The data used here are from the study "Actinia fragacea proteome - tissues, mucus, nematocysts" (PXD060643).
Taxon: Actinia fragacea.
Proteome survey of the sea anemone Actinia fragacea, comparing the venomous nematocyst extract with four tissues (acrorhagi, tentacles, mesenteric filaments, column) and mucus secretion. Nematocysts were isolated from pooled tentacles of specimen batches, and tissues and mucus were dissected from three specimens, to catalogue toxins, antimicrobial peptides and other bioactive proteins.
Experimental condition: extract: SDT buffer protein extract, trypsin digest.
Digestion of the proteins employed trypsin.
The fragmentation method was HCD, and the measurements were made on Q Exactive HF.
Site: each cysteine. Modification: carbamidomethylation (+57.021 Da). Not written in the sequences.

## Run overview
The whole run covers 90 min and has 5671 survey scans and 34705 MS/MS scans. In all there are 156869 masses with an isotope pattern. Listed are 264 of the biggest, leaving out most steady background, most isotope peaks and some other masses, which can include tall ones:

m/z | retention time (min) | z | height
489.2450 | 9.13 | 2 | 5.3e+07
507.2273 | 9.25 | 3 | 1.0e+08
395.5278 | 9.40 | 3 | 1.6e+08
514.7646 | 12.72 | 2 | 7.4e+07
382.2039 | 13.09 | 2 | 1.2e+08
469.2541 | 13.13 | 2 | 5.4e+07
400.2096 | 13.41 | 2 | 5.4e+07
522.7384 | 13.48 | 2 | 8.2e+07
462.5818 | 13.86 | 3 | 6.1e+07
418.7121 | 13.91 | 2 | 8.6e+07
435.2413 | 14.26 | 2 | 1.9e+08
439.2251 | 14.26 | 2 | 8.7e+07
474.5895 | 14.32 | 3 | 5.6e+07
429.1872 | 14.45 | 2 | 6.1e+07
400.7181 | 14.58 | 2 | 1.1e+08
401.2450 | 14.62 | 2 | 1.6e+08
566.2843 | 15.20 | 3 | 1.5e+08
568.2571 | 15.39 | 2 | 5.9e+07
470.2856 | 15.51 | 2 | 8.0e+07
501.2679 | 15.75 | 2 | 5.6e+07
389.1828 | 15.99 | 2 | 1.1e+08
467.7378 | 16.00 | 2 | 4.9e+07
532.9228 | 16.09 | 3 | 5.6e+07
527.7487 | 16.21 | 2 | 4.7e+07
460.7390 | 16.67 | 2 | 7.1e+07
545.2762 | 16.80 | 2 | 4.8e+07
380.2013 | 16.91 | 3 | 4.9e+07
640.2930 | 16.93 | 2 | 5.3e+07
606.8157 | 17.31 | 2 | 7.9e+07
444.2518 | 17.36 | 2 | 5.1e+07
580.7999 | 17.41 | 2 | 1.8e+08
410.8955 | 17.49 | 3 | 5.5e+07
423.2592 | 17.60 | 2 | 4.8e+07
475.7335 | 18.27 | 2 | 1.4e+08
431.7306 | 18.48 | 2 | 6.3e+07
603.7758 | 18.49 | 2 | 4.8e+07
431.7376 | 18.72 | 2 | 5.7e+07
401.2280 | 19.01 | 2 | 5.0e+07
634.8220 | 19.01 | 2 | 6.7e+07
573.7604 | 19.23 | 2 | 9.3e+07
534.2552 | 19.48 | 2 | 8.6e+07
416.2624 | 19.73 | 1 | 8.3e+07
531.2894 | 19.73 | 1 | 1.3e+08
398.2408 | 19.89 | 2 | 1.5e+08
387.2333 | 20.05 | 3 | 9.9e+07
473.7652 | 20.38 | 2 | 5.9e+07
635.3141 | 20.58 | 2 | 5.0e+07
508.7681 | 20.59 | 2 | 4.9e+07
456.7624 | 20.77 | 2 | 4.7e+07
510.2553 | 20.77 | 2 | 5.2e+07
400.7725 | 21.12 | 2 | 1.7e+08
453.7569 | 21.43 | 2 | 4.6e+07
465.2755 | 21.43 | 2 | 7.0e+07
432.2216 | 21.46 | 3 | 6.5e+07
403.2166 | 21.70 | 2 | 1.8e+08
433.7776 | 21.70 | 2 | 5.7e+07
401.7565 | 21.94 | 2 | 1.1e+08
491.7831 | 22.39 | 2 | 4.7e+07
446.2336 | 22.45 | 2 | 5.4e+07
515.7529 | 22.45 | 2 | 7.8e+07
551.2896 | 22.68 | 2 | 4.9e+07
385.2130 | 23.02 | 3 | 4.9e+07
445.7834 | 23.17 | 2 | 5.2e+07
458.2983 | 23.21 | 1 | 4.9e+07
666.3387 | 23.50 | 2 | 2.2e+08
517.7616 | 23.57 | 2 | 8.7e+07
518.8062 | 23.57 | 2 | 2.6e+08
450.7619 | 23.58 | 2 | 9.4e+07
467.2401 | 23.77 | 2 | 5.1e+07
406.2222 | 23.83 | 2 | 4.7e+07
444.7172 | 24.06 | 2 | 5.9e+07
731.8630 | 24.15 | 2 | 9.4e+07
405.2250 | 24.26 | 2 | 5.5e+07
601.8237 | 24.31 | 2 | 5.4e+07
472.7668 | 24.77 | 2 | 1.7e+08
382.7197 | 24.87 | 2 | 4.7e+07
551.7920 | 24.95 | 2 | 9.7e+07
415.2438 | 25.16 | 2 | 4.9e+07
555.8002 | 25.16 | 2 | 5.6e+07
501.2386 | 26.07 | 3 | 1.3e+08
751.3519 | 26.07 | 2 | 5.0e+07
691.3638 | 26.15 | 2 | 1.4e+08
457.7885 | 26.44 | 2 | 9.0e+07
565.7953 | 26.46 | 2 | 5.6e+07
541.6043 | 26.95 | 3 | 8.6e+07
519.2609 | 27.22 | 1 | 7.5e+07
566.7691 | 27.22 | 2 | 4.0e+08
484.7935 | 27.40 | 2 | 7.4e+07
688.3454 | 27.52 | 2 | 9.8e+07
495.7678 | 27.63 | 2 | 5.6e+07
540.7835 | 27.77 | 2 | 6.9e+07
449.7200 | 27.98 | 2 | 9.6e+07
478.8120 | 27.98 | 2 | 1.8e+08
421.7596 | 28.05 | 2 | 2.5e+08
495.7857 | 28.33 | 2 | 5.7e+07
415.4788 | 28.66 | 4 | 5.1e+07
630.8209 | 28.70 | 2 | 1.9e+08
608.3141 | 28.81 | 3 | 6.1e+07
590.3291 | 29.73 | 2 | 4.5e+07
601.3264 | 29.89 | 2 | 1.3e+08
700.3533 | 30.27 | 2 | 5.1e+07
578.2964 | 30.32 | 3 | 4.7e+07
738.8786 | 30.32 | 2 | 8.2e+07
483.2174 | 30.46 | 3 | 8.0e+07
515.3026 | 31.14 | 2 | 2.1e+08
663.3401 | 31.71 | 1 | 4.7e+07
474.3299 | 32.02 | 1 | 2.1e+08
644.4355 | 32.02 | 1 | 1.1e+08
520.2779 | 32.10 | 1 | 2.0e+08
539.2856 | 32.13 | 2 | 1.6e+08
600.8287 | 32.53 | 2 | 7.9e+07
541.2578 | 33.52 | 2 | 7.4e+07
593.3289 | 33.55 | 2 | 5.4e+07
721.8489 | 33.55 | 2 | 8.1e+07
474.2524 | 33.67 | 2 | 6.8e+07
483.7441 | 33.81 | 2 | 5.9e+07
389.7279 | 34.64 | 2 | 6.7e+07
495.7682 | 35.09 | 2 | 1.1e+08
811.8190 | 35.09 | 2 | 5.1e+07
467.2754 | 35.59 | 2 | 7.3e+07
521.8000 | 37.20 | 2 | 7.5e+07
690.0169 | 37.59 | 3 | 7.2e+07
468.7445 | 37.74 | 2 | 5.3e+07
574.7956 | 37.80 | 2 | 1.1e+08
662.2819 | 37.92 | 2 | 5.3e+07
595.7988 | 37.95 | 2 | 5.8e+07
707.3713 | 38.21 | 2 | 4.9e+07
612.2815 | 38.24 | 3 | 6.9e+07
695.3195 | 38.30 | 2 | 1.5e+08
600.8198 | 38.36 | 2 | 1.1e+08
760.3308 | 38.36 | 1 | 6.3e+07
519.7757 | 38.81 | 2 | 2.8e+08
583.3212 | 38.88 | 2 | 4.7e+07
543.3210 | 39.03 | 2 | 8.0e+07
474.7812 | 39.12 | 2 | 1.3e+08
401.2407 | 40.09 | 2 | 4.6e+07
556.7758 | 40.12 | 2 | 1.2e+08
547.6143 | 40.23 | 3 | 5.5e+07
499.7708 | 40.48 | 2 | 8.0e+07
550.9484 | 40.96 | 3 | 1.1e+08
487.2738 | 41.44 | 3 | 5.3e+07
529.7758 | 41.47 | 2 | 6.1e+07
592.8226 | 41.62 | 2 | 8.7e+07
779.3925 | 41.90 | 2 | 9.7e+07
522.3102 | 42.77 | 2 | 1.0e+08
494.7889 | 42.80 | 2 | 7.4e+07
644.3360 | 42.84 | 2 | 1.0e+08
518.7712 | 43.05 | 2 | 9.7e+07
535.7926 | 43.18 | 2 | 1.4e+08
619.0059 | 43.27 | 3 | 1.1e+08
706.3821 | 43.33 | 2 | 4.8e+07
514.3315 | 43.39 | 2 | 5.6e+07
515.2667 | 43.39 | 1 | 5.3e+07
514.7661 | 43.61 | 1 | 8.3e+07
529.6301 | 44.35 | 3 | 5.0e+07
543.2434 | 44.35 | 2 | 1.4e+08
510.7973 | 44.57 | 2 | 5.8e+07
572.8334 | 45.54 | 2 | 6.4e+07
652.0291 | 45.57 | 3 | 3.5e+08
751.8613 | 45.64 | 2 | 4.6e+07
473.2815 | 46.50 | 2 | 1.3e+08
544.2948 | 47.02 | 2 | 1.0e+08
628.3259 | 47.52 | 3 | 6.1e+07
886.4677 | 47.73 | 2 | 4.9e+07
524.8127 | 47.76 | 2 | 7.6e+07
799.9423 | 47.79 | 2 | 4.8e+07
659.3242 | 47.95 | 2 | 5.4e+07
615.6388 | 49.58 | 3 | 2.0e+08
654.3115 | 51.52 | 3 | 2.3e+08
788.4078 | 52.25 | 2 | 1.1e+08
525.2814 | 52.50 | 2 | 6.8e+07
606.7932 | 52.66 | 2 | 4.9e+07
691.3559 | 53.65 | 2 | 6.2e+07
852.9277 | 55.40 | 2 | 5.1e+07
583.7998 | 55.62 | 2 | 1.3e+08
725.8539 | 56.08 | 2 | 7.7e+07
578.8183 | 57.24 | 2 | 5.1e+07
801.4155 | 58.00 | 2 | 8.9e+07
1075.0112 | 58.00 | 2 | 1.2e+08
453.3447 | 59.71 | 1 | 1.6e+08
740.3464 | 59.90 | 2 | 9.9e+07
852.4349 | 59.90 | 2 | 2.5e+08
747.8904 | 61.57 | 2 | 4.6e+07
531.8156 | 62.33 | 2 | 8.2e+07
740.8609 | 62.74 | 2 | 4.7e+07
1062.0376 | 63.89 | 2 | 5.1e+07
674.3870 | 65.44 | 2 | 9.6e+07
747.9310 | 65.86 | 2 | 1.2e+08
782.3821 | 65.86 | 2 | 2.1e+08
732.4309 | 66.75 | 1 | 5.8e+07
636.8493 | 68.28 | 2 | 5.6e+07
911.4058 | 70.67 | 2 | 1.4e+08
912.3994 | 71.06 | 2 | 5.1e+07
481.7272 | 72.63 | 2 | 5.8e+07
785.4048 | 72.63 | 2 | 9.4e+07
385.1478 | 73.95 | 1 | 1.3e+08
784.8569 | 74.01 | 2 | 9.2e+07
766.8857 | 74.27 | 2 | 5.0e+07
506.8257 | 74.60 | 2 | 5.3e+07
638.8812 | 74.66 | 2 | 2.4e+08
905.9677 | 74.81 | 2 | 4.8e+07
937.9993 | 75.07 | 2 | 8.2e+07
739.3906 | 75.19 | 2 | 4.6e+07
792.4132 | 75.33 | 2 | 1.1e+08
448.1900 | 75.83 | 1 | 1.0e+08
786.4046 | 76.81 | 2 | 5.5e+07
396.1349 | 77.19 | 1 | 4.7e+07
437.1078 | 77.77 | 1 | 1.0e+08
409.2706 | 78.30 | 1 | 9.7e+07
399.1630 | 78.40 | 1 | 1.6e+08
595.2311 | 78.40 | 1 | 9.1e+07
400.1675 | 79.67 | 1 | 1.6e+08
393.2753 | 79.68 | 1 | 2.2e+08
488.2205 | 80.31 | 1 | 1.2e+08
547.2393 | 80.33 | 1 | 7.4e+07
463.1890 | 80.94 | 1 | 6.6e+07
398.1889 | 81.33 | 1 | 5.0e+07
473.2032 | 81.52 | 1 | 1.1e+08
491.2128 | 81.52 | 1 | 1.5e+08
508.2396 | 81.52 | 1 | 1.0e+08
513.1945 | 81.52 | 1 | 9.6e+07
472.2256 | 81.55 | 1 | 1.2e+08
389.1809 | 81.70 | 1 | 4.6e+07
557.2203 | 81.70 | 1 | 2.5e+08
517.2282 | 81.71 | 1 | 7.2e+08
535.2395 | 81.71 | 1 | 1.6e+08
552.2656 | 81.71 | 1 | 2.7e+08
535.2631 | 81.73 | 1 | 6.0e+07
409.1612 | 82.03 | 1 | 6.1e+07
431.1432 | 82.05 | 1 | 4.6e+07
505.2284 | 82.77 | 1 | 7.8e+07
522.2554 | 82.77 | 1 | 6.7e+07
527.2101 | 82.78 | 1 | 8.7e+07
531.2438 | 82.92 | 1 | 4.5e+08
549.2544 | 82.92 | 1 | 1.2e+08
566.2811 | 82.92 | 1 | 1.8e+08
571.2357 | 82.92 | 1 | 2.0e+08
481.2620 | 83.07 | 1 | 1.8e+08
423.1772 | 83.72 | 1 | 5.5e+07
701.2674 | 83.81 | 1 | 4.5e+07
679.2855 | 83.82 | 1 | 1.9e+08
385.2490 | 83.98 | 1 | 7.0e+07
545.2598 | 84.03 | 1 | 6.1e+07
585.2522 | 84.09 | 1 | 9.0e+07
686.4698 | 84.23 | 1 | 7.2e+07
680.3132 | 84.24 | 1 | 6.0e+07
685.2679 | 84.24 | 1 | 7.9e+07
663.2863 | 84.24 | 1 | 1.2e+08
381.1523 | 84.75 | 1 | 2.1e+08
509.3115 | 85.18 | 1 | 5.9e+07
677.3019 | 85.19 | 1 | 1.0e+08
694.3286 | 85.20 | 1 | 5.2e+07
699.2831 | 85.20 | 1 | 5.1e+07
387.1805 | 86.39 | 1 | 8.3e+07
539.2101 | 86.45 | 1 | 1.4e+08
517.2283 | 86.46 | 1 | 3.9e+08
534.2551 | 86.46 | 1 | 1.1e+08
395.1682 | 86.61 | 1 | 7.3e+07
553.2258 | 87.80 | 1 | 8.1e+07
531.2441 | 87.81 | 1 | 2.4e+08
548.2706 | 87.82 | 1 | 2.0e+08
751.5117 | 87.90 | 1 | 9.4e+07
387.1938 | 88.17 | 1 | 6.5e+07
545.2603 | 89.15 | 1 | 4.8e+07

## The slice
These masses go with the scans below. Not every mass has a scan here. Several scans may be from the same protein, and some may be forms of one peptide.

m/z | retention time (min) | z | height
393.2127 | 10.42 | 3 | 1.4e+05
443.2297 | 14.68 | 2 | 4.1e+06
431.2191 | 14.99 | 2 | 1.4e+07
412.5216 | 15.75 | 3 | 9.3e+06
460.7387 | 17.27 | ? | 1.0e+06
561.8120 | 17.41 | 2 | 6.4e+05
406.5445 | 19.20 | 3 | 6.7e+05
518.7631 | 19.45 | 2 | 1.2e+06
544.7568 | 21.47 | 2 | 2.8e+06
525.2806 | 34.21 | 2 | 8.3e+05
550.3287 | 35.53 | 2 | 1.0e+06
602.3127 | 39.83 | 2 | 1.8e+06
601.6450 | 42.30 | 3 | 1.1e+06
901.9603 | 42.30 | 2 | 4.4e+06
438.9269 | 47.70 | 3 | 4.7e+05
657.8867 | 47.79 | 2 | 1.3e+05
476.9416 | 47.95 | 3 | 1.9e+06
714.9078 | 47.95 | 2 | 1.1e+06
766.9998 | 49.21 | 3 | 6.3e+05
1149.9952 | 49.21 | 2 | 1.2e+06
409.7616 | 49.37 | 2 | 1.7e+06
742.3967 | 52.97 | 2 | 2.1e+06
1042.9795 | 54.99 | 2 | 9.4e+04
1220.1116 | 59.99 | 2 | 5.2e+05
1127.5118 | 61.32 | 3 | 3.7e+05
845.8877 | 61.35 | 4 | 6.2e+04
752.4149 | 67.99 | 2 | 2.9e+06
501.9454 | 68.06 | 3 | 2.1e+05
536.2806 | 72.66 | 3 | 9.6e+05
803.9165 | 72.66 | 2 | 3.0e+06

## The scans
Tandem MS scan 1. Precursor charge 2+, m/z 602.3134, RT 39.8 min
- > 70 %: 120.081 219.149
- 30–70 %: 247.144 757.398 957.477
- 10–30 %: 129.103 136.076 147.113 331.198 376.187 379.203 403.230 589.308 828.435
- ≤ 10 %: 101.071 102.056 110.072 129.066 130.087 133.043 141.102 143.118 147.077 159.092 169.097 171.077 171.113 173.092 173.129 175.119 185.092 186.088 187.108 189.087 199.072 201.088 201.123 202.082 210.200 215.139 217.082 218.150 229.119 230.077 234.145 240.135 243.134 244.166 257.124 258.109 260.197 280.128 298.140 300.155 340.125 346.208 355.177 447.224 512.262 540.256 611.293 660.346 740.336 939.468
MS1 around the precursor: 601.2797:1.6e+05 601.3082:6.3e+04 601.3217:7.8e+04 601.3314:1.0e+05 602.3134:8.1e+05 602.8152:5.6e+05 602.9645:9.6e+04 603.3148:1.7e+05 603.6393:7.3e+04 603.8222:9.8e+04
First choice: FVEAPAWGGAAK
Reliability: 99%
Other possibilities: none
Ions assigned: 101.07 = internal GA-CO; 102.06 = imm E; 120.08 = imm F; 129.07 = internal GA; 129.10 = y1-H2O; 130.09 = y1-NH3; 141.10 = internal AP-CO; 147.11 = y1; 159.09 = imm W; 169.10 = internal AP; 173.09 = internal EA-CO; 186.09 = internal GGA; 201.09 = internal EA; 201.12 = y2-NH3; 218.15 = y2; 219.15 = a2; 229.12 = internal VE; 240.14 = internal APA; 247.14 = b2; 257.12 = internal GGAA; 280.13 = internal EAP-H2O; 298.14 = internal EAP; 300.16 = internal VEA; 346.21 = y4; 355.18 = internal PAW; 376.19 = b3; 379.20 = y8²⁺; 403.23 = y5; 447.22 = b4; 540.26 = internal PAWGGA; 589.31 = y6; 660.35 = y7; 757.40 = y8; 828.44 = y9; 939.47 = y10-H2O; 957.48 = y10

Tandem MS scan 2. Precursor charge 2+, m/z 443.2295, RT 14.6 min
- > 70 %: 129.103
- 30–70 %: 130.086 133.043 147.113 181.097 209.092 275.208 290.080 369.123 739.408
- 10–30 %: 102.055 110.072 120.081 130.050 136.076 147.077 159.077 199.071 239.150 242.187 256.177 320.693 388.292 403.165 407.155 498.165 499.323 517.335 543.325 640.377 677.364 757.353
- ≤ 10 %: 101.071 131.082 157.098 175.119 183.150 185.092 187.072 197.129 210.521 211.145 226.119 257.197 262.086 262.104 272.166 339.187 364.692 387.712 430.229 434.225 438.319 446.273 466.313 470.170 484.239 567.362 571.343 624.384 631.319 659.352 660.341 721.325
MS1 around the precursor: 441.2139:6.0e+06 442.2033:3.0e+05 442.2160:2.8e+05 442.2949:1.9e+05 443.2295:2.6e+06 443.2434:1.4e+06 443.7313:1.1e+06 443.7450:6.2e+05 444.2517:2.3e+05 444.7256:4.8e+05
First choice: (-17.03)-QPCELKK
Reliability: 99%
Other possibilities: none
Ions assigned: 101.07 = imm Q; 102.06 = imm E; 129.10 = y1-H2O; 130.09 = y1-NH3; 133.04 = imm C(cam); 147.11 = y1; 181.10 = a2; 209.09 = b2; 257.20 = y2-H2O; 275.21 = y2; 339.19 = y5²⁺; 369.12 = b3; 387.71 = y6²⁺; 388.29 = y3; 403.17 = internal CEL; 434.23 = prec-H2O²⁺; 470.17 = a4; 498.17 = b4; 499.32 = y4-H2O; 517.34 = y4; 659.35 = y5-H2O; 660.34 = y5-NH3; 677.36 = y5

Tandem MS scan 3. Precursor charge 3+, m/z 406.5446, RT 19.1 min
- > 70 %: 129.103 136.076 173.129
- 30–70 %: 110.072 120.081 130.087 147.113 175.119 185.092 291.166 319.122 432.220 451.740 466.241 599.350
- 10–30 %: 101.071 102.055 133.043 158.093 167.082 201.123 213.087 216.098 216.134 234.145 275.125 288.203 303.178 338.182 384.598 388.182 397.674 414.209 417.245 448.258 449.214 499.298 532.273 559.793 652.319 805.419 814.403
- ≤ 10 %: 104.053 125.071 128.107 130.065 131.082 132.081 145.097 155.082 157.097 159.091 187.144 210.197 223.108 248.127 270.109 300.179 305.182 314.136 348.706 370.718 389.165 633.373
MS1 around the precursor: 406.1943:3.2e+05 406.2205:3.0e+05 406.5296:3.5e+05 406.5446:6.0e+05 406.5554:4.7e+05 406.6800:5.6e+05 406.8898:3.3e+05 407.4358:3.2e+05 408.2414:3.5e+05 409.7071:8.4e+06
First choice: TVDPGDGKGPFK
Reliability: 99%
Other possibilities: none
Ions assigned: 120.08 = imm F; 129.10 = y1-H2O; 130.09 = y1-NH3; 147.11 = y1; 173.13 = a2; 201.12 = b2; 270.11 = internal DPG; 448.26 = y4; 451.74 = y9²⁺; 633.37 = y6; 805.42 = y8

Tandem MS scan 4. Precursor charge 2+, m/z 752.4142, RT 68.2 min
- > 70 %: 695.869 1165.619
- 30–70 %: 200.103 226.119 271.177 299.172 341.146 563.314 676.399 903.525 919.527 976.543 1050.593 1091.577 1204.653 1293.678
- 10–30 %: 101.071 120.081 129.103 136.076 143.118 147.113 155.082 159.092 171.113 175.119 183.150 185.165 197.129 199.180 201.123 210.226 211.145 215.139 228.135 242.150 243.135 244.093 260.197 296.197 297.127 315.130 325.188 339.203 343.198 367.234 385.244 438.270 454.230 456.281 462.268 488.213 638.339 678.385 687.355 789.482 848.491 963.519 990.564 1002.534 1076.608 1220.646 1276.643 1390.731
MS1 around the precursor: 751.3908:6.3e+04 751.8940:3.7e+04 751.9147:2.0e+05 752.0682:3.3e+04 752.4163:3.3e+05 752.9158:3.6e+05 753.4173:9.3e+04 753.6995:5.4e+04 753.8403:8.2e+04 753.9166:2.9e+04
First choice: LPQDFNLLTSSLR
Reliability: 99%
Other possibilities: none
Ions assigned: 101.07 = imm Q; 120.08 = imm F; 175.12 = y1; 183.15 = a2; 197.13 = internal LT-H2O; 201.12 = internal SL; 211.15 = b2; 215.14 = internal LT; 226.12 = internal PQ; 228.14 = internal NL; 244.09 = internal QD; 271.18 = y2-NH3; 339.20 = b3; 341.15 = internal PQD; 454.23 = b4; 462.27 = y4; 488.21 = internal PQDF; 563.31 = y5; 638.34 = y11-H2O²⁺; 676.40 = y6; 687.36 = y12-NH3²⁺; 695.87 = y12²⁺; 789.48 = y7; 903.53 = y8; 1050.59 = y9; 1165.62 = y10; 1276.64 = y11-NH3; 1293.68 = y11; 1390.73 = y12

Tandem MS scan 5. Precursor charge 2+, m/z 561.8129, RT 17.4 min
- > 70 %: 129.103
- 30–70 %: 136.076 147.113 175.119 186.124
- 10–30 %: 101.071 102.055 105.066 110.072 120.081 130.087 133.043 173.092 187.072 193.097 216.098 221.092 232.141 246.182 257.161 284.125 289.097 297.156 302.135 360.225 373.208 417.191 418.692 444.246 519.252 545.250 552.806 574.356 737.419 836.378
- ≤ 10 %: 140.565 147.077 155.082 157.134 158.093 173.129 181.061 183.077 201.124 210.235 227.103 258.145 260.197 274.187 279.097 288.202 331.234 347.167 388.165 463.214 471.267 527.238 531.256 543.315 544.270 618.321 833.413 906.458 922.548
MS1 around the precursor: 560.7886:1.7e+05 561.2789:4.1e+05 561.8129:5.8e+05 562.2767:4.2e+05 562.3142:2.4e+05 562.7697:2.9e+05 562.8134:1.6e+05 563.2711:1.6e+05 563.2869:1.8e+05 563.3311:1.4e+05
First choice: EAGKYTINVK
Reliability: 99%
Other possibilities: none
Ions assigned: 102.06 = a1; 129.10 = y1-H2O; 130.09 = y1-NH3; 136.08 = imm Y; 147.11 = y1; 173.09 = a2; 183.08 = b2-H2O; 246.18 = y2; 257.16 = internal AGK; 360.23 = y3; 531.26 = b5-H2O; 552.81 = prec-H2O²⁺; 574.36 = y5; 737.42 = y6

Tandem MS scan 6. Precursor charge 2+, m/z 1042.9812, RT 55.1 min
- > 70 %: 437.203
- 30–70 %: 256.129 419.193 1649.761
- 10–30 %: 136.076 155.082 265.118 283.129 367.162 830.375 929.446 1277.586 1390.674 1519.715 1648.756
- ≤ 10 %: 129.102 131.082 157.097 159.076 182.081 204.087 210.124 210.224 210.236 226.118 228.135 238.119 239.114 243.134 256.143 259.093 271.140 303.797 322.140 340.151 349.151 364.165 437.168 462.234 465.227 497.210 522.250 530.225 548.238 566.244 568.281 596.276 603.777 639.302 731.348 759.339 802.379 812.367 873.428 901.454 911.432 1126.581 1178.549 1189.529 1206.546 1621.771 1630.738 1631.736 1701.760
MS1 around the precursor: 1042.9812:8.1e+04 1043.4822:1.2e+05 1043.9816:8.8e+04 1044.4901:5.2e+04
First choice: HTGSNVYAVNYALEEPGTY
Reliability: 99%
Other possibilities: none
Ions assigned: 131.08 = internal TG-CO; 136.08 = imm Y; 155.08 = internal PG; 159.08 = internal TG; 182.08 = y1; 238.12 = internal PGT-H2O; 239.11 = b2; 243.13 = internal LE; 256.13 = internal PGT; 259.09 = internal EE; 265.12 = y2-H2O; 283.13 = y2; 322.14 = y3-H2O; 340.15 = y3; 349.15 = internal NYA; 419.19 = y4-H2O; 437.20 = y4; 462.23 = internal NYAL; 465.23 = b9²⁺; 497.21 = b5; 522.25 = b10²⁺; 548.24 = y5-H2O; 566.24 = y5; 568.28 = a6; 596.28 = b6; 603.78 = b11²⁺; 639.30 = b12²⁺; 731.35 = a7; 759.34 = b7; 802.38 = a8; 812.37 = b8-H2O; 830.38 = b8; 901.45 = a9; 911.43 = b9-H2O; 929.45 = b9; 1189.53 = b11-NH3; 1206.55 = b11; 1277.59 = b12; 1390.67 = b13; 1519.72 = b14; 1630.74 = b15-H2O; 1631.74 = b15-NH3; 1648.76 = b15; 1649.76 = b15 M+1

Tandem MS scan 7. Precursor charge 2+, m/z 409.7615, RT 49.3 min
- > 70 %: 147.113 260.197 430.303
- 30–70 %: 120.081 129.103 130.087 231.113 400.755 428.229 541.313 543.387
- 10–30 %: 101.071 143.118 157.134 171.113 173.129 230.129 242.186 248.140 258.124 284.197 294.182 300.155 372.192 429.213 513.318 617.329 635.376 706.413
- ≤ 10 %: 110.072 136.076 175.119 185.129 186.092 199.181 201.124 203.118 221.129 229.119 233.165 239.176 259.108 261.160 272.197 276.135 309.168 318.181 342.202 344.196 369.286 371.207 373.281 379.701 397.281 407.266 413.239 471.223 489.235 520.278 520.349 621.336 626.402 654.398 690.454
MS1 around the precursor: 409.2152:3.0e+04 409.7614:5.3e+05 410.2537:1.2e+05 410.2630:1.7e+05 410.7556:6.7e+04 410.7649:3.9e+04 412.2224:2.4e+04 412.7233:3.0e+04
First choice: QFLGILK
Reliability: 99%
Other possibilities: none
Ions assigned: 101.07 = a1; 120.08 = imm F; 129.10 = y1-H2O; 130.09 = y1-NH3; 143.12 = internal LG-CO; 147.11 = y1; 171.11 = internal LG; 233.17 = internal FL-CO; 242.19 = y2-H2O; 248.14 = a2; 258.12 = b2-H2O; 259.11 = b2-NH3; 260.20 = y2; 261.16 = internal FL; 272.20 = y5²⁺; 276.14 = b2; 284.20 = internal LGI; 318.18 = internal FLG; 371.21 = b3-H2O; 372.19 = b3-NH3; 373.28 = y3; 397.28 = internal LGIL; 400.76 = prec-H2O²⁺; 428.23 = b4-H2O; 429.21 = b4-NH3; 430.30 = y4; 541.31 = b5-H2O; 543.39 = y5; 654.40 = b6-H2O; 690.45 = y6

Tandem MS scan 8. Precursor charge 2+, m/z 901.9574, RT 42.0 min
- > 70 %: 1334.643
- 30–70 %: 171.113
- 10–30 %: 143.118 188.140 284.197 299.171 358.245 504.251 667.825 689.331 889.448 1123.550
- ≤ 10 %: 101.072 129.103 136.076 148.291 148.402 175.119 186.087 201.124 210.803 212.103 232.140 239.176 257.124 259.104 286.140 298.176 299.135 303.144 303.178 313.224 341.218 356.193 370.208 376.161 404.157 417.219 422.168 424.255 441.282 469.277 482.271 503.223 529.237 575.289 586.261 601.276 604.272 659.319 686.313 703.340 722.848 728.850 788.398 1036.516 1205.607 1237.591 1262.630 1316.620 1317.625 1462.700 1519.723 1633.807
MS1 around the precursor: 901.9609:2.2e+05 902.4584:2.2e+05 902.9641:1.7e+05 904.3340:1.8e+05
First choice: AVLGQPNSFTVNASNAGR
Reliability: 90%
Other possibilities: none
Ions assigned: 101.07 = imm Q; 143.12 = a2; 171.11 = b2; 175.12 = y1; 186.09 = internal GQ; 201.12 = internal TV; 212.10 = internal PN; 232.14 = y2; 284.20 = b3; 299.14 = internal PNS; 299.17 = internal LGQ; 303.18 = y3; 313.22 = a4; 341.22 = b4; 417.22 = y4; 441.28 = a5; 469.28 = b5; 504.25 = y5; 575.29 = y6; 659.32 = y13-NH3²⁺; 667.83 = y13²⁺; 689.33 = y7; 722.85 = y14-H2O²⁺; 788.40 = y8; 889.45 = y9; 1036.52 = y10; 1123.55 = y11; 1237.59 = y12; 1317.63 = y13-NH3; 1334.64 = y13; 1462.70 = y14; 1519.72 = y15

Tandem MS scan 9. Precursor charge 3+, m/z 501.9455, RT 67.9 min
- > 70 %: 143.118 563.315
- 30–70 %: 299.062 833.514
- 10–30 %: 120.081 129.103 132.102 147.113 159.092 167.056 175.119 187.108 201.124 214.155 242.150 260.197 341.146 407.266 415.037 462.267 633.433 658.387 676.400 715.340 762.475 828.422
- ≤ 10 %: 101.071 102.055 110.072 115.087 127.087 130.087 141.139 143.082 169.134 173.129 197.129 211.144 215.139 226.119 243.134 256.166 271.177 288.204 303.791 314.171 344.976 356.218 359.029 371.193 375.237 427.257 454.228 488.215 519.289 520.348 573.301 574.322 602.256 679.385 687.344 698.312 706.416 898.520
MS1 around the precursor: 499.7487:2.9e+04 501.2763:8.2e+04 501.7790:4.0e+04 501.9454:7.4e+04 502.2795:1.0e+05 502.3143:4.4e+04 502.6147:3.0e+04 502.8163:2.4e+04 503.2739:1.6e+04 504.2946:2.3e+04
Same neutral mass as scan 4, in a different charge state and at about the same time. The peaks in common include that scan's b2, b4, y1, y4, y5 and y6.
First choice: LPQDFNLLTSSLR
Reliability: 99%
Other possibilities: none
Ions assigned: 101.07 = imm Q; 120.08 = imm F; 175.12 = y1; 211.14 = b2; 271.18 = y2-NH3; 288.20 = y2; 341.15 = internal PQD; 375.24 = y3; 454.23 = b4; 462.27 = y4; 488.22 = internal PQDF; 563.32 = y5; 602.26 = internal PQDFN; 658.39 = y6-H2O; 676.40 = y6; 687.34 = a6; 698.31 = b6-NH3; 715.34 = b6; 828.42 = b7

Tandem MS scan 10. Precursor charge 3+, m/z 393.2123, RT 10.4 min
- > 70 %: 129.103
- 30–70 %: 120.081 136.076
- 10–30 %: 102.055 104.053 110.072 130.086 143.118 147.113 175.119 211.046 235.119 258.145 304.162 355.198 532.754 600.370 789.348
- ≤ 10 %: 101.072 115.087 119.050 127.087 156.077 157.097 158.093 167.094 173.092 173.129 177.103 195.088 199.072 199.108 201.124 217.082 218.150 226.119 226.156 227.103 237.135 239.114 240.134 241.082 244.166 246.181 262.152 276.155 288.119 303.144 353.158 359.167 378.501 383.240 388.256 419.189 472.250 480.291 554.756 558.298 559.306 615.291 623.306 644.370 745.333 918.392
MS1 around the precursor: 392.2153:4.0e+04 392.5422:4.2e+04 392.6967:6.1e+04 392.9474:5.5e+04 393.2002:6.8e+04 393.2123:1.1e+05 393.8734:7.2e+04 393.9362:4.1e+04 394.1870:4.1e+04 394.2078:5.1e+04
First choice: VGGGGSYPEKVK
Reliability: 90%
Other possibilities: none
Ions assigned: 102.06 = imm E; 129.10 = a2; 130.09 = y1-NH3; 136.08 = imm Y; 147.11 = y1; 157.10 = b2; 246.18 = y2; 355.20 = internal PEK; 600.37 = y5

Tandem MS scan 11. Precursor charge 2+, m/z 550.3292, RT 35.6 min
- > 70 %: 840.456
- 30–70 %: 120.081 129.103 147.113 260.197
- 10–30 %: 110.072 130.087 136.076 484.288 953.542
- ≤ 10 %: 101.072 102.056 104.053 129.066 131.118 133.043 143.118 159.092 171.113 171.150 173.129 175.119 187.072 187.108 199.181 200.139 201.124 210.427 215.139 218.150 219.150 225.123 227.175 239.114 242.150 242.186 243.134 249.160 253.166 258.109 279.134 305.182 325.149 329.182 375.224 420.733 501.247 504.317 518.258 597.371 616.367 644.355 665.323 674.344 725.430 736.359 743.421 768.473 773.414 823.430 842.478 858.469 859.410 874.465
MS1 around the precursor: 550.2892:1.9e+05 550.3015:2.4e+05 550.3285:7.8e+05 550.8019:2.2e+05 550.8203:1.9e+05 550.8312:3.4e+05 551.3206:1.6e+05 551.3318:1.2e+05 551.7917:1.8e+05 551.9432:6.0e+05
First choice: LRVDLQDIK
Reliability: 99%
Other possibilities: none
Ions assigned: 101.07 = imm Q; 129.10 = y1-H2O; 130.09 = y1-NH3; 147.11 = y1; 242.15 = internal LQ; 242.19 = y2-H2O; 253.17 = b2-NH3; 260.20 = y2; 375.22 = y3; 420.73 = b7²⁺; 484.29 = b4; 597.37 = b5; 616.37 = y5; 725.43 = b6; 823.43 = b7-NH3; 840.46 = b7; 953.54 = b8

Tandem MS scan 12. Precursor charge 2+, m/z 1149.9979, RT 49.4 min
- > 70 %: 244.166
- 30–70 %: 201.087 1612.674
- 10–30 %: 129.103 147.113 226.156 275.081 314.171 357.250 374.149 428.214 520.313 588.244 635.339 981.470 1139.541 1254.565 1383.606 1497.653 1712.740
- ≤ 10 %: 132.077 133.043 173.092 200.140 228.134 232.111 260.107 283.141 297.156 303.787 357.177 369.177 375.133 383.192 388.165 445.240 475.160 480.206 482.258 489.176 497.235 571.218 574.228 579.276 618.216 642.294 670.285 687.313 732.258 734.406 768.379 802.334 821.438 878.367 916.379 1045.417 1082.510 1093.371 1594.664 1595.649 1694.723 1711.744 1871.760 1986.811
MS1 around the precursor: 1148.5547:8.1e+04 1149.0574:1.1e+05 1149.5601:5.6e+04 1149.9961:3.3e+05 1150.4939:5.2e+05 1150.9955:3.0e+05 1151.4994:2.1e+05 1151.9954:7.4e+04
First choice: AEINCVDNEDGTCSVDYLPK
Reliability: 99%
Other possibilities: none
Ions assigned: 129.10 = y1-H2O; 133.04 = imm C(cam); 147.11 = y1; 173.09 = a2; 200.14 = internal IN-CO; 201.09 = b2; 226.16 = y2-H2O; 228.13 = internal IN; 232.11 = internal CV-CO; 244.17 = y2; 260.11 = internal CV; 275.08 = internal NC; 314.17 = b3; 357.18 = internal EIN; 357.25 = y3; 374.15 = internal NCV; 375.13 = internal CVD; 388.17 = internal INC; 428.21 = b4; 489.18 = internal NCVD; 520.31 = y4; 571.22 = b5-NH3; 588.24 = b5; 635.34 = y5; 670.29 = b6-NH3; 687.31 = b6; 734.41 = y6; 802.33 = b7; 821.44 = y7; 916.38 = b8; 981.47 = y8; 1045.42 = b9; 1082.51 = y9; 1139.54 = y10; 1254.57 = y11; 1383.61 = y12; 1497.65 = y13; 1594.66 = y14-H2O; 1595.65 = y14-NH3; 1612.67 = y14; 1694.72 = y15-NH3; 1711.74 = y15; 1712.74 = y15 M+1; 1871.76 = y16

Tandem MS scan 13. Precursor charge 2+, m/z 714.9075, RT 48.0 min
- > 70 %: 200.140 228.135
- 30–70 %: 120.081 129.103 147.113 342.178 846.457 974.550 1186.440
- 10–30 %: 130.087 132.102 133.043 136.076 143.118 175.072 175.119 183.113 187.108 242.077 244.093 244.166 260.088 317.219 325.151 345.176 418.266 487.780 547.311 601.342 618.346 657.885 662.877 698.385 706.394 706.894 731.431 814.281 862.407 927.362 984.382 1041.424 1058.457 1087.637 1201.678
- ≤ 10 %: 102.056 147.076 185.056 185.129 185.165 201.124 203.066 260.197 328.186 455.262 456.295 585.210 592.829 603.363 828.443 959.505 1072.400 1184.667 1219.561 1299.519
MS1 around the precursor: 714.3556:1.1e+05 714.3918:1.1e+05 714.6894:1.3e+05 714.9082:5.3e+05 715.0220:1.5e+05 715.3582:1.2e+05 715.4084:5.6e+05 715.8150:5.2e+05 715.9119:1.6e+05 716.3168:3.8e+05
First choice: NLNIKDLAETGLK
Reliability: 99%
Other possibilities: none
Ions assigned: 102.06 = imm E; 129.10 = y1-H2O; 130.09 = y1-NH3; 147.11 = y1; 185.13 = internal LA; 200.14 = a2; 228.14 = b2; 260.20 = y2; 317.22 = y3; 325.15 = b3-NH3; 342.18 = b3; 418.27 = y4; 455.26 = b4; 487.78 = y9²⁺; 547.31 = y5; 592.83 = y11-NH3²⁺; 601.34 = y11²⁺; 618.35 = y6; 657.89 = y12²⁺; 698.39 = b6; 706.39 = prec-NH3²⁺; 706.89 = prec-NH3²⁺ M+1; 731.43 = y7; 828.44 = y8-H2O; 846.46 = y8; 974.55 = y9; 1087.64 = y10; 1201.68 = y11

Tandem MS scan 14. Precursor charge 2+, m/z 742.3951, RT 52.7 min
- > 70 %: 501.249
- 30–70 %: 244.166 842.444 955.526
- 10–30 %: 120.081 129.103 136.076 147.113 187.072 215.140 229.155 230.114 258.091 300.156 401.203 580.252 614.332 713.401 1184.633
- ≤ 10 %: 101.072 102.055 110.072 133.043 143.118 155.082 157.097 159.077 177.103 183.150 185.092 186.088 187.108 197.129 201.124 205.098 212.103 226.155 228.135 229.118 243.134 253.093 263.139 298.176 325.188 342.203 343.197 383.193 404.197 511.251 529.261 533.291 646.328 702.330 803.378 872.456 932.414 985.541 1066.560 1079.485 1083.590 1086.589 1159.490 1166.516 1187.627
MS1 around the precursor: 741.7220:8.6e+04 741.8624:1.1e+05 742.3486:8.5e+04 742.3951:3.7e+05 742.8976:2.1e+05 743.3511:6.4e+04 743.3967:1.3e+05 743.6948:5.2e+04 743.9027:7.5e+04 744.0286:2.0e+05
First choice: GEITQLEVIPCPK
Reliability: 99%
Other possibilities: none
Ions assigned: 101.07 = imm Q; 102.06 = imm E; 129.10 = y1-H2O; 133.04 = imm C(cam); 147.11 = y1; 159.08 = a2; 187.07 = b2; 197.13 = internal IT-H2O; 201.12 = internal EV-CO; 212.10 = internal TQ-H2O; 215.14 = internal IT; 226.16 = y2-H2O; 229.12 = internal EV; 230.11 = internal TQ; 243.13 = internal EI; 244.17 = y2; 258.09 = internal PC; 300.16 = b3; 325.19 = internal ITQ-H2O; 342.20 = internal LEV; 343.20 = internal ITQ; 383.19 = b4-H2O; 401.20 = b4; 404.20 = y3; 501.25 = y4; 511.25 = b5-H2O; 529.26 = b5; 533.29 = y9-H2O²⁺; 614.33 = y5; 713.40 = y6; 842.44 = y7; 955.53 = y8; 1066.56 = y9-NH3; 1083.59 = y9; 1184.63 = y10

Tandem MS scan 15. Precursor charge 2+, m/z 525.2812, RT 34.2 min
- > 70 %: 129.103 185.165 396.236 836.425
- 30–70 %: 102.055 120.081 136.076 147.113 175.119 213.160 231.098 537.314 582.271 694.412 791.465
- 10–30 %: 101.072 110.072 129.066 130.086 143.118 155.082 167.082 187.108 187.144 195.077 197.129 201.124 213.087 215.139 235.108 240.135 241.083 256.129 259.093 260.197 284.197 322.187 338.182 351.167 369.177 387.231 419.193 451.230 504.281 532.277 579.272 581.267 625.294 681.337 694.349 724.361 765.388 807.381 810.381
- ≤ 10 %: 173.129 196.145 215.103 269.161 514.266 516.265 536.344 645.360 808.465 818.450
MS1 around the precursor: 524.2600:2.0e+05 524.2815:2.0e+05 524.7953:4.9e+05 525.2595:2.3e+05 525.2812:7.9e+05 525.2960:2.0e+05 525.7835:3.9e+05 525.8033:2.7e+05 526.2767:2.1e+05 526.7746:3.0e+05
First choice: EEPGTYILK
Reliability: 99%
Other possibilities: none
Ions assigned: 102.06 = a1; 129.10 = y1-H2O; 130.09 = y1-NH3; 136.08 = imm Y; 147.11 = y1; 231.10 = a2; 241.08 = b2-H2O; 256.13 = internal PGT; 259.09 = b2; 260.20 = y2; 387.23 = y7-H2O²⁺; 396.24 = y7²⁺; 419.19 = internal PGTY; 532.28 = internal PGTYI; 536.34 = y4; 645.36 = internal PGTYIL; 694.41 = y6; 791.47 = y7

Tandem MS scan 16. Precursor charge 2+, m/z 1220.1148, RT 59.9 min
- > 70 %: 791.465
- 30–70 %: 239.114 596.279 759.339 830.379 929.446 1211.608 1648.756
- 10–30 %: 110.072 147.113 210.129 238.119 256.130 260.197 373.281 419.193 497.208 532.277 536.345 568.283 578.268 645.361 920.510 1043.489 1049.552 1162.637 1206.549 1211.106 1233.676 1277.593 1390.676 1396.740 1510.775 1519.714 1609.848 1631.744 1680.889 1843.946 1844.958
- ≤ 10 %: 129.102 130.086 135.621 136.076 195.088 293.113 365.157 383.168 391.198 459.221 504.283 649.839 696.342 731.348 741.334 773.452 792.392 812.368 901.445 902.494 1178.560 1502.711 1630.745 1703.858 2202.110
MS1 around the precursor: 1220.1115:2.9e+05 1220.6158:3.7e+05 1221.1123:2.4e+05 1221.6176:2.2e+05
Compared with scan 6, this peptide measures about 354.27 Da heavier. Recurring here: scan 6's b7, b8, b9, b11, b12, b13, b14 and b15. Shifted by that mass: scan 6's y1 to 536.35 (y4 here), y4 to 791.47 (y7 here), y5 to 920.51 (y8 here).
First choice: HTGSNVYAVNYALEEPGTYILK
Reliability: 99%
Other possibilities: none
Ions assigned: 110.07 = imm H; 129.10 = y1-H2O; 130.09 = y1-NH3; 136.08 = imm Y; 147.11 = y1; 238.12 = internal PGT-H2O; 239.11 = b2; 256.13 = internal PGT; 260.20 = y2; 365.16 = b4-H2O; 373.28 = y3; 383.17 = b4; 419.19 = internal PGTY; 497.21 = b5; 532.28 = internal PGTYI; 536.35 = y4; 568.28 = a6; 578.27 = b6-H2O; 596.28 = b6; 645.36 = internal PGTYIL; 731.35 = a7; 741.33 = b7-H2O; 759.34 = b7; 773.45 = y7-H2O; 791.47 = y7; 812.37 = b8-H2O; 830.38 = b8; 902.49 = y8-H2O; 920.51 = y8; 929.45 = b9; 1043.49 = b10; 1049.55 = y9; 1162.64 = y10; 1178.56 = a11; 1206.55 = b11; 1211.11 = prec-H2O²⁺; 1211.61 = prec-NH3²⁺; 1233.68 = y11; 1277.59 = b12; 1390.68 = b13; 1396.74 = y12; 1510.78 = y13; 1519.71 = b14; 1609.85 = y14; 1630.75 = b15-H2O; 1631.74 = b15-NH3; 1648.76 = b15; 1680.89 = y15; 1843.95 = y16; 1844.96 = y16 M+1

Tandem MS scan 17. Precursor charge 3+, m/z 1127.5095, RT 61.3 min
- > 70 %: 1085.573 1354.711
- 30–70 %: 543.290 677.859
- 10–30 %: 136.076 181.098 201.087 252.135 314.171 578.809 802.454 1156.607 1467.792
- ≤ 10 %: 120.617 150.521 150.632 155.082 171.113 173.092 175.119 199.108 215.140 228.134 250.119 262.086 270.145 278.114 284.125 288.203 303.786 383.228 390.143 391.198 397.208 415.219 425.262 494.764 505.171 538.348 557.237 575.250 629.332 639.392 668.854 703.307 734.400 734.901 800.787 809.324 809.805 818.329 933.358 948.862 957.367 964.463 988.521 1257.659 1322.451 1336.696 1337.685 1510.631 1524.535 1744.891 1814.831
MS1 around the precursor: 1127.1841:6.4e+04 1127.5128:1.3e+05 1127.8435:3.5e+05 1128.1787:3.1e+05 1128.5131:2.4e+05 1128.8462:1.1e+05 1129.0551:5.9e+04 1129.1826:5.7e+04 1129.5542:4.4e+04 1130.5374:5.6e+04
First choice: AEITCQDN(+0.98)GDGSCNINYLPTAPGEYTIHIR
Reliability: 95%
Other possibilities: none
Ions assigned: 136.08 = imm Y; 155.08 = internal PG; 171.11 = internal PT-CO; 173.09 = a2; 175.12 = y1; 181.10 = internal PT-H2O; 199.11 = internal PT; 201.09 = b2; 215.14 = internal IT; 228.13 = internal NI; 250.12 = internal NY-CO; 252.14 = internal PTA-H2O; 262.09 = internal TC; 270.15 = internal PTA; 278.11 = internal NY; 284.13 = internal PGE; 288.20 = y2; 314.17 = b3; 383.23 = internal LPTA; 390.14 = internal TCQ; 391.20 = internal INY; 397.21 = b4-H2O; 415.22 = b4; 425.26 = y3; 494.76 = y8²⁺; 505.17 = internal TCQD; 538.35 = y4; 543.29 = y9²⁺; 557.24 = b5-H2O; 575.25 = b5; 578.81 = y10²⁺; 629.33 = y11²⁺; 639.39 = y5; 668.85 = y12-H2O²⁺; 677.86 = y12²⁺; 703.31 = b6; 734.40 = y13²⁺; 734.90 = y13²⁺ M+1; 802.45 = y6; 818.33 = b7; 933.36 = b8; 988.52 = y8; 1085.57 = y9; 1156.61 = y10; 1257.66 = y11; 1336.70 = y12-H2O; 1337.69 = y12-NH3; 1354.71 = y12; 1467.79 = y13; 1744.89 = y15

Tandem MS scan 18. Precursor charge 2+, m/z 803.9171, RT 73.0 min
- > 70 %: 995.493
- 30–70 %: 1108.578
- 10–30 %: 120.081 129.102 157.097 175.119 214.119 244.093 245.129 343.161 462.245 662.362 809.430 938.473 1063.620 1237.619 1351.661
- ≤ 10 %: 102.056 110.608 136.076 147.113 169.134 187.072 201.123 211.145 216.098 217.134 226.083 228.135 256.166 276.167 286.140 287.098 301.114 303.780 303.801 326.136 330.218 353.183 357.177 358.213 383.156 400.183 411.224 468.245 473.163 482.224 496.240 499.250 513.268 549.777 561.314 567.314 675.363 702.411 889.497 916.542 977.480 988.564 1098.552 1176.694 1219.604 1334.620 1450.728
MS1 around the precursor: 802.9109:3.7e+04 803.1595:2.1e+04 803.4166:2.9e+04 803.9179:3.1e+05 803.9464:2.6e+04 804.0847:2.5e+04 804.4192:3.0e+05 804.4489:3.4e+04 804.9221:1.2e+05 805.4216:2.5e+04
First choice: GVVNELGEFTVWTR
Reliability: 99%
Other possibilities: none
Ions assigned: 102.06 = imm E; 120.08 = imm F; 129.10 = a2; 157.10 = b2; 175.12 = y1; 201.12 = internal TV; 214.12 = internal VN; 216.10 = internal NE-CO; 226.08 = internal NE-H2O; 244.09 = internal NE; 256.17 = b3; 276.17 = y2; 343.16 = internal VNE; 353.18 = b4-NH3; 357.18 = internal NEL; 462.25 = y3; 482.22 = b5-NH3; 499.25 = b5; 561.31 = y4; 662.36 = y5; 809.43 = y6; 938.47 = y7; 977.48 = y8-H2O; 995.49 = y8; 1108.58 = y9; 1219.60 = y10-H2O; 1237.62 = y10; 1351.66 = y11; 1450.73 = y12
Another precursor seems to contribute: GEPFIFTLGTGQVIK/2 at m/z 803.95, with 147.11 = y1; 187.07 = b2; 702.41 = y7; 916.54 = y9; 1063.62 = y10; 1176.69 = y11

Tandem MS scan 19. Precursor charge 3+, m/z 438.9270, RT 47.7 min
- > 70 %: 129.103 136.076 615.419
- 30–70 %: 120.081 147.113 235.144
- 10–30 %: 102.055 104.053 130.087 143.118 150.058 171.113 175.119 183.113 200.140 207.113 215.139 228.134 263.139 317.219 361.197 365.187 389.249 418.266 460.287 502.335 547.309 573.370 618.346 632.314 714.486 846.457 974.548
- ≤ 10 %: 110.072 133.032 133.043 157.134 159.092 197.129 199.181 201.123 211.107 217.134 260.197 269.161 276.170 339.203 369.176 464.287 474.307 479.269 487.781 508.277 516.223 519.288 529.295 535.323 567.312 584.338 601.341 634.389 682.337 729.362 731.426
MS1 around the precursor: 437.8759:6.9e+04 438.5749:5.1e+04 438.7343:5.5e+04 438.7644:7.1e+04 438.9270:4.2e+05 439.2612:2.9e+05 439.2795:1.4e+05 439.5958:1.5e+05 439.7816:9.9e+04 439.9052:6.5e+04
Relative to scan 13, this peptide measures about 114.04 Da lighter. Recurring here: that scan's y4, y5, y6, y7, y8, y9, y9²⁺ and y11²⁺. Moved by the same mass: that scan's b3 to 228.13 (b2 here), b6 to 584.34 (b5 here).
First choice: LNIKDLAETGLK
Reliability: 99%
Other possibilities: none
Ions assigned: 102.06 = imm E; 129.10 = y1-H2O; 130.09 = y1-NH3; 147.11 = y1; 200.14 = a2; 201.12 = y4-NH3²⁺; 211.11 = b2-NH3; 228.13 = b2; 260.20 = y2; 317.22 = y3; 418.27 = y4; 479.27 = y9-NH3²⁺; 487.78 = y9²⁺; 519.29 = b10-H2O²⁺; 529.30 = y5-H2O; 547.31 = y5; 567.31 = b5-NH3; 584.34 = b5; 601.34 = y11²⁺; 618.35 = y6; 731.43 = y7; 846.46 = y8; 974.55 = y9

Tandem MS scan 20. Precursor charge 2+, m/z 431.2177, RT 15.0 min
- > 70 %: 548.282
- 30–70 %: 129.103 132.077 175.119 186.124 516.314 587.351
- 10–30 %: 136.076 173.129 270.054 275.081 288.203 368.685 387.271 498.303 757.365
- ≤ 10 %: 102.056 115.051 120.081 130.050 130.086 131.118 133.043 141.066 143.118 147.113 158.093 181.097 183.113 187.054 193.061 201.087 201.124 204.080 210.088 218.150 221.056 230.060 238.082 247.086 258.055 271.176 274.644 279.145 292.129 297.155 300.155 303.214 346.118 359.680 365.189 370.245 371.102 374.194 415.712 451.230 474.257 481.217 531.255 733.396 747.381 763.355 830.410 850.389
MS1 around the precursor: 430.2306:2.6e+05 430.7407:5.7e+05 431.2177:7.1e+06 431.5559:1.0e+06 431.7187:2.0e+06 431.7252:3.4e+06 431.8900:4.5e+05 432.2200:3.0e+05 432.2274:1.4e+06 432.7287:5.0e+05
First choice: NCAEVLR
Reliability: 99%
Other possibilities: none
Ions assigned: 102.06 = imm E; 133.04 = imm C(cam); 158.09 = y1-NH3; 175.12 = y1; 247.09 = a2; 258.06 = b2-NH3; 271.18 = y2-NH3; 275.08 = b2; 288.20 = y2; 300.16 = internal AEV; 346.12 = b3; 365.19 = y6-H2O²⁺; 370.25 = y3-NH3; 374.19 = y6²⁺; 387.27 = y3; 498.30 = y4-H2O; 516.31 = y4; 587.35 = y5; 747.38 = y6

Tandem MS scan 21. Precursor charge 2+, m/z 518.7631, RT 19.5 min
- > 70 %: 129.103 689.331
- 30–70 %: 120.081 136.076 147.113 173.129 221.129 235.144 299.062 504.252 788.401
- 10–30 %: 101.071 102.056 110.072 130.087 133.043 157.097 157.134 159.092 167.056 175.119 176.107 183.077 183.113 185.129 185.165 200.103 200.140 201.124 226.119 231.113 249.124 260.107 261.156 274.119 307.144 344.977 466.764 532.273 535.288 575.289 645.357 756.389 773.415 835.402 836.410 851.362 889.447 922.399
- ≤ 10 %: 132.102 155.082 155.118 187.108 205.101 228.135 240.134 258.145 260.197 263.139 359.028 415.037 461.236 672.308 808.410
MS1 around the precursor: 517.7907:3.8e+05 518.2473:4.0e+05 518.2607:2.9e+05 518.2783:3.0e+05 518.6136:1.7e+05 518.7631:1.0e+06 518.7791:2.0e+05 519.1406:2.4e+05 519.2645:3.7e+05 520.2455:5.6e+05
Against scan 8, this peptide measures about 766.39 Da lighter. The peaks in common include scan 8's y1, y5, y6, y7, y8 and y9.
First choice: FTVNASNAGR
Reliability: 99%
Other possibilities: none
Ions assigned: 120.08 = imm F; 175.12 = y1; 221.13 = a2; 231.11 = b2-H2O; 249.12 = b2; 504.25 = y5; 575.29 = y6; 672.31 = y7-NH3; 689.33 = y7; 788.40 = y8; 889.45 = y9

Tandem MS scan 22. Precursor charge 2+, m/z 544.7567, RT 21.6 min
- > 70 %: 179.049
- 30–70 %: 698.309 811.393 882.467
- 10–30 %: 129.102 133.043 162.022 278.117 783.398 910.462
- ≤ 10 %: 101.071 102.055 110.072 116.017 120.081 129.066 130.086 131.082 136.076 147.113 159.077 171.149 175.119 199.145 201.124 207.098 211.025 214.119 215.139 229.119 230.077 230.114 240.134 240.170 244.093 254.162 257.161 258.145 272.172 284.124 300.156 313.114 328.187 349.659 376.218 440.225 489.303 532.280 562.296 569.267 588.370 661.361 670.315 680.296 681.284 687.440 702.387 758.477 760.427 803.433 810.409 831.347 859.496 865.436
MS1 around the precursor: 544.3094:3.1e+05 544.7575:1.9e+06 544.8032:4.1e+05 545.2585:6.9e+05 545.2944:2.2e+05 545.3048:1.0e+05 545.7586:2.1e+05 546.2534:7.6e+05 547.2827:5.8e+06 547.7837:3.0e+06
First choice: RPGEEEIVC
Reliability: 99%
Other possibilities: none
Ions assigned: 102.06 = imm E; 133.04 = imm C(cam); 179.05 = y1; 254.16 = b2; 278.12 = y2; 284.12 = internal PGE; 349.66 = b6²⁺; 440.23 = b4; 569.27 = b5; 670.32 = a6; 680.30 = b6-H2O; 681.28 = b6-NH3; 698.31 = b6; 783.40 = a7; 811.39 = b7; 882.47 = a8; 910.46 = b8

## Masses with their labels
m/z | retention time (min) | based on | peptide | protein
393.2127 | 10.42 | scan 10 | VGGGGSYPEKVK | Filamin-A-like (A0A6P8IWE9)
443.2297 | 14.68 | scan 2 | (-17.03)-QPCELKK | NPC intracellular cholesterol transporter 2-like (A0A6P8HQC9)
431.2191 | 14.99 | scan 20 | NCAEVLR | Fibrinogen C domain-containing protein 1-like (A0A6P8IFQ5)
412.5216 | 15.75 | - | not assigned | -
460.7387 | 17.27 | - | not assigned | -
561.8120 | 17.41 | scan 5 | EAGKYTINVK | Filamin-A-like (A0A6P8IWE9)
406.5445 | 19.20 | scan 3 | TVDPGDGKGPFK | Fibrinogen C domain-containing protein 1-like (A0A6P8IFQ5)
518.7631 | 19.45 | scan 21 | FTVNASNAGR | Filamin-A-like (A0A6P8IWE9)
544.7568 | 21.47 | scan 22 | RPGEEEIVC | Filamin-A-like (A0A6P8IWE9)
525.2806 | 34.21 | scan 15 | EEPGTYILK | Filamin-A-like (A0A6P8IWE9)
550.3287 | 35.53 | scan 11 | LRVDLQDIK | Fibrinogen C domain-containing protein 1-like (A0A6P8IFQ5)
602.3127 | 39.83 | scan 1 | FVEAPAWGGAAK | Filamin-A-like (A0A6P8IWE9)
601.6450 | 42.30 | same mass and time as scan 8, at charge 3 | AVLGQPNSFTVNASNAGR | Filamin-A-like (A0A6P8IWE9)
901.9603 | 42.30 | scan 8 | AVLGQPNSFTVNASNAGR | Filamin-A-like (A0A6P8IWE9)
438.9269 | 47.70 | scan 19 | LNIKDLAETGLK | Filamin-A-like (A0A6P8IWE9)
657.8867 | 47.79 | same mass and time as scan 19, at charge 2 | LNIKDLAETGLK | Filamin-A-like (A0A6P8IWE9)
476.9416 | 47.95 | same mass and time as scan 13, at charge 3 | NLNIKDLAETGLK | Filamin-A-like (A0A6P8IWE9)
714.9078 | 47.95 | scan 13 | NLNIKDLAETGLK | Filamin-A-like (A0A6P8IWE9)
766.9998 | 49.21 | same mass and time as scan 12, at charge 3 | AEINCVDNEDGTCSVDYLPK | Filamin-A-like (A0A6P8IWE9)
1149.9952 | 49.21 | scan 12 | AEINCVDNEDGTCSVDYLPK | Filamin-A-like (A0A6P8IWE9)
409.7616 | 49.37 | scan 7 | QFLGILK | a variant or close relative of Fibrinogen C domain-containing protein 1-like (A0A6P8IFQ5)
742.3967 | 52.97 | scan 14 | GEITQLEVIPCPK | NPC intracellular cholesterol transporter 2-like (A0A6P8HQC9)
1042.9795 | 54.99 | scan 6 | HTGSNVYAVNYALEEPGTY | Filamin-A-like (A0A6P8IWE9)
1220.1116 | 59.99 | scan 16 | HTGSNVYAVNYALEEPGTYILK | Filamin-A-like (A0A6P8IWE9)
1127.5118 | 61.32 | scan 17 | AEITCQDN(+0.98)GDGSCNINYLPTAPGEYTIHIR | Filamin-A-like (A0A6P8IWE9)
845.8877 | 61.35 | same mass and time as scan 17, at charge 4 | AEITCQDN(+0.98)GDGSCNINYLPTAPGEYTIHIR | Filamin-A-like (A0A6P8IWE9)
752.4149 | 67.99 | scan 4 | LPQDFNLLTSSLR | Filamin-A-like (A0A6P8IWE9)
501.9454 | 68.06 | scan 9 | LPQDFNLLTSSLR | Filamin-A-like (A0A6P8IWE9)
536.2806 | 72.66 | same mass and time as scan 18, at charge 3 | GVVNELGEFTVWTR | Filamin-A-like (A0A6P8IWE9)
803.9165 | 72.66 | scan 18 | GVVNELGEFTVWTR | Filamin-A-like (A0A6P8IWE9)

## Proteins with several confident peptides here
- Scans 1, 4, 5, 6, 8, 9, 10, 12, 13, 15, 16, 17, 18, 19, 21 and 22: 15 peptides of Filamin-A-like (LOC116305872, A0A6P8IWE9, Actinia tenebrosa). These scans cover residues 2263-2275, 2378-2407, 2424-2432, 2533-2544, 2555-2568, 2585-2614, 2639-2651, 2725-2736, 2847-2864 and 2885-2906 of its 2923 residues.
- Scans 2 and 14: 2 peptides of NPC intracellular cholesterol transporter 2-like (LOC116295019, A0A6P8HQC9, Actinia tenebrosa). These scans cover residues 34-53 of its 152 residues.
- Scans 3, 7, 11 and 20: 4 peptides of Fibrinogen C domain-containing protein 1-like (LOC116300731, A0A6P8IFQ5, Actinia tenebrosa) or of its close relatives.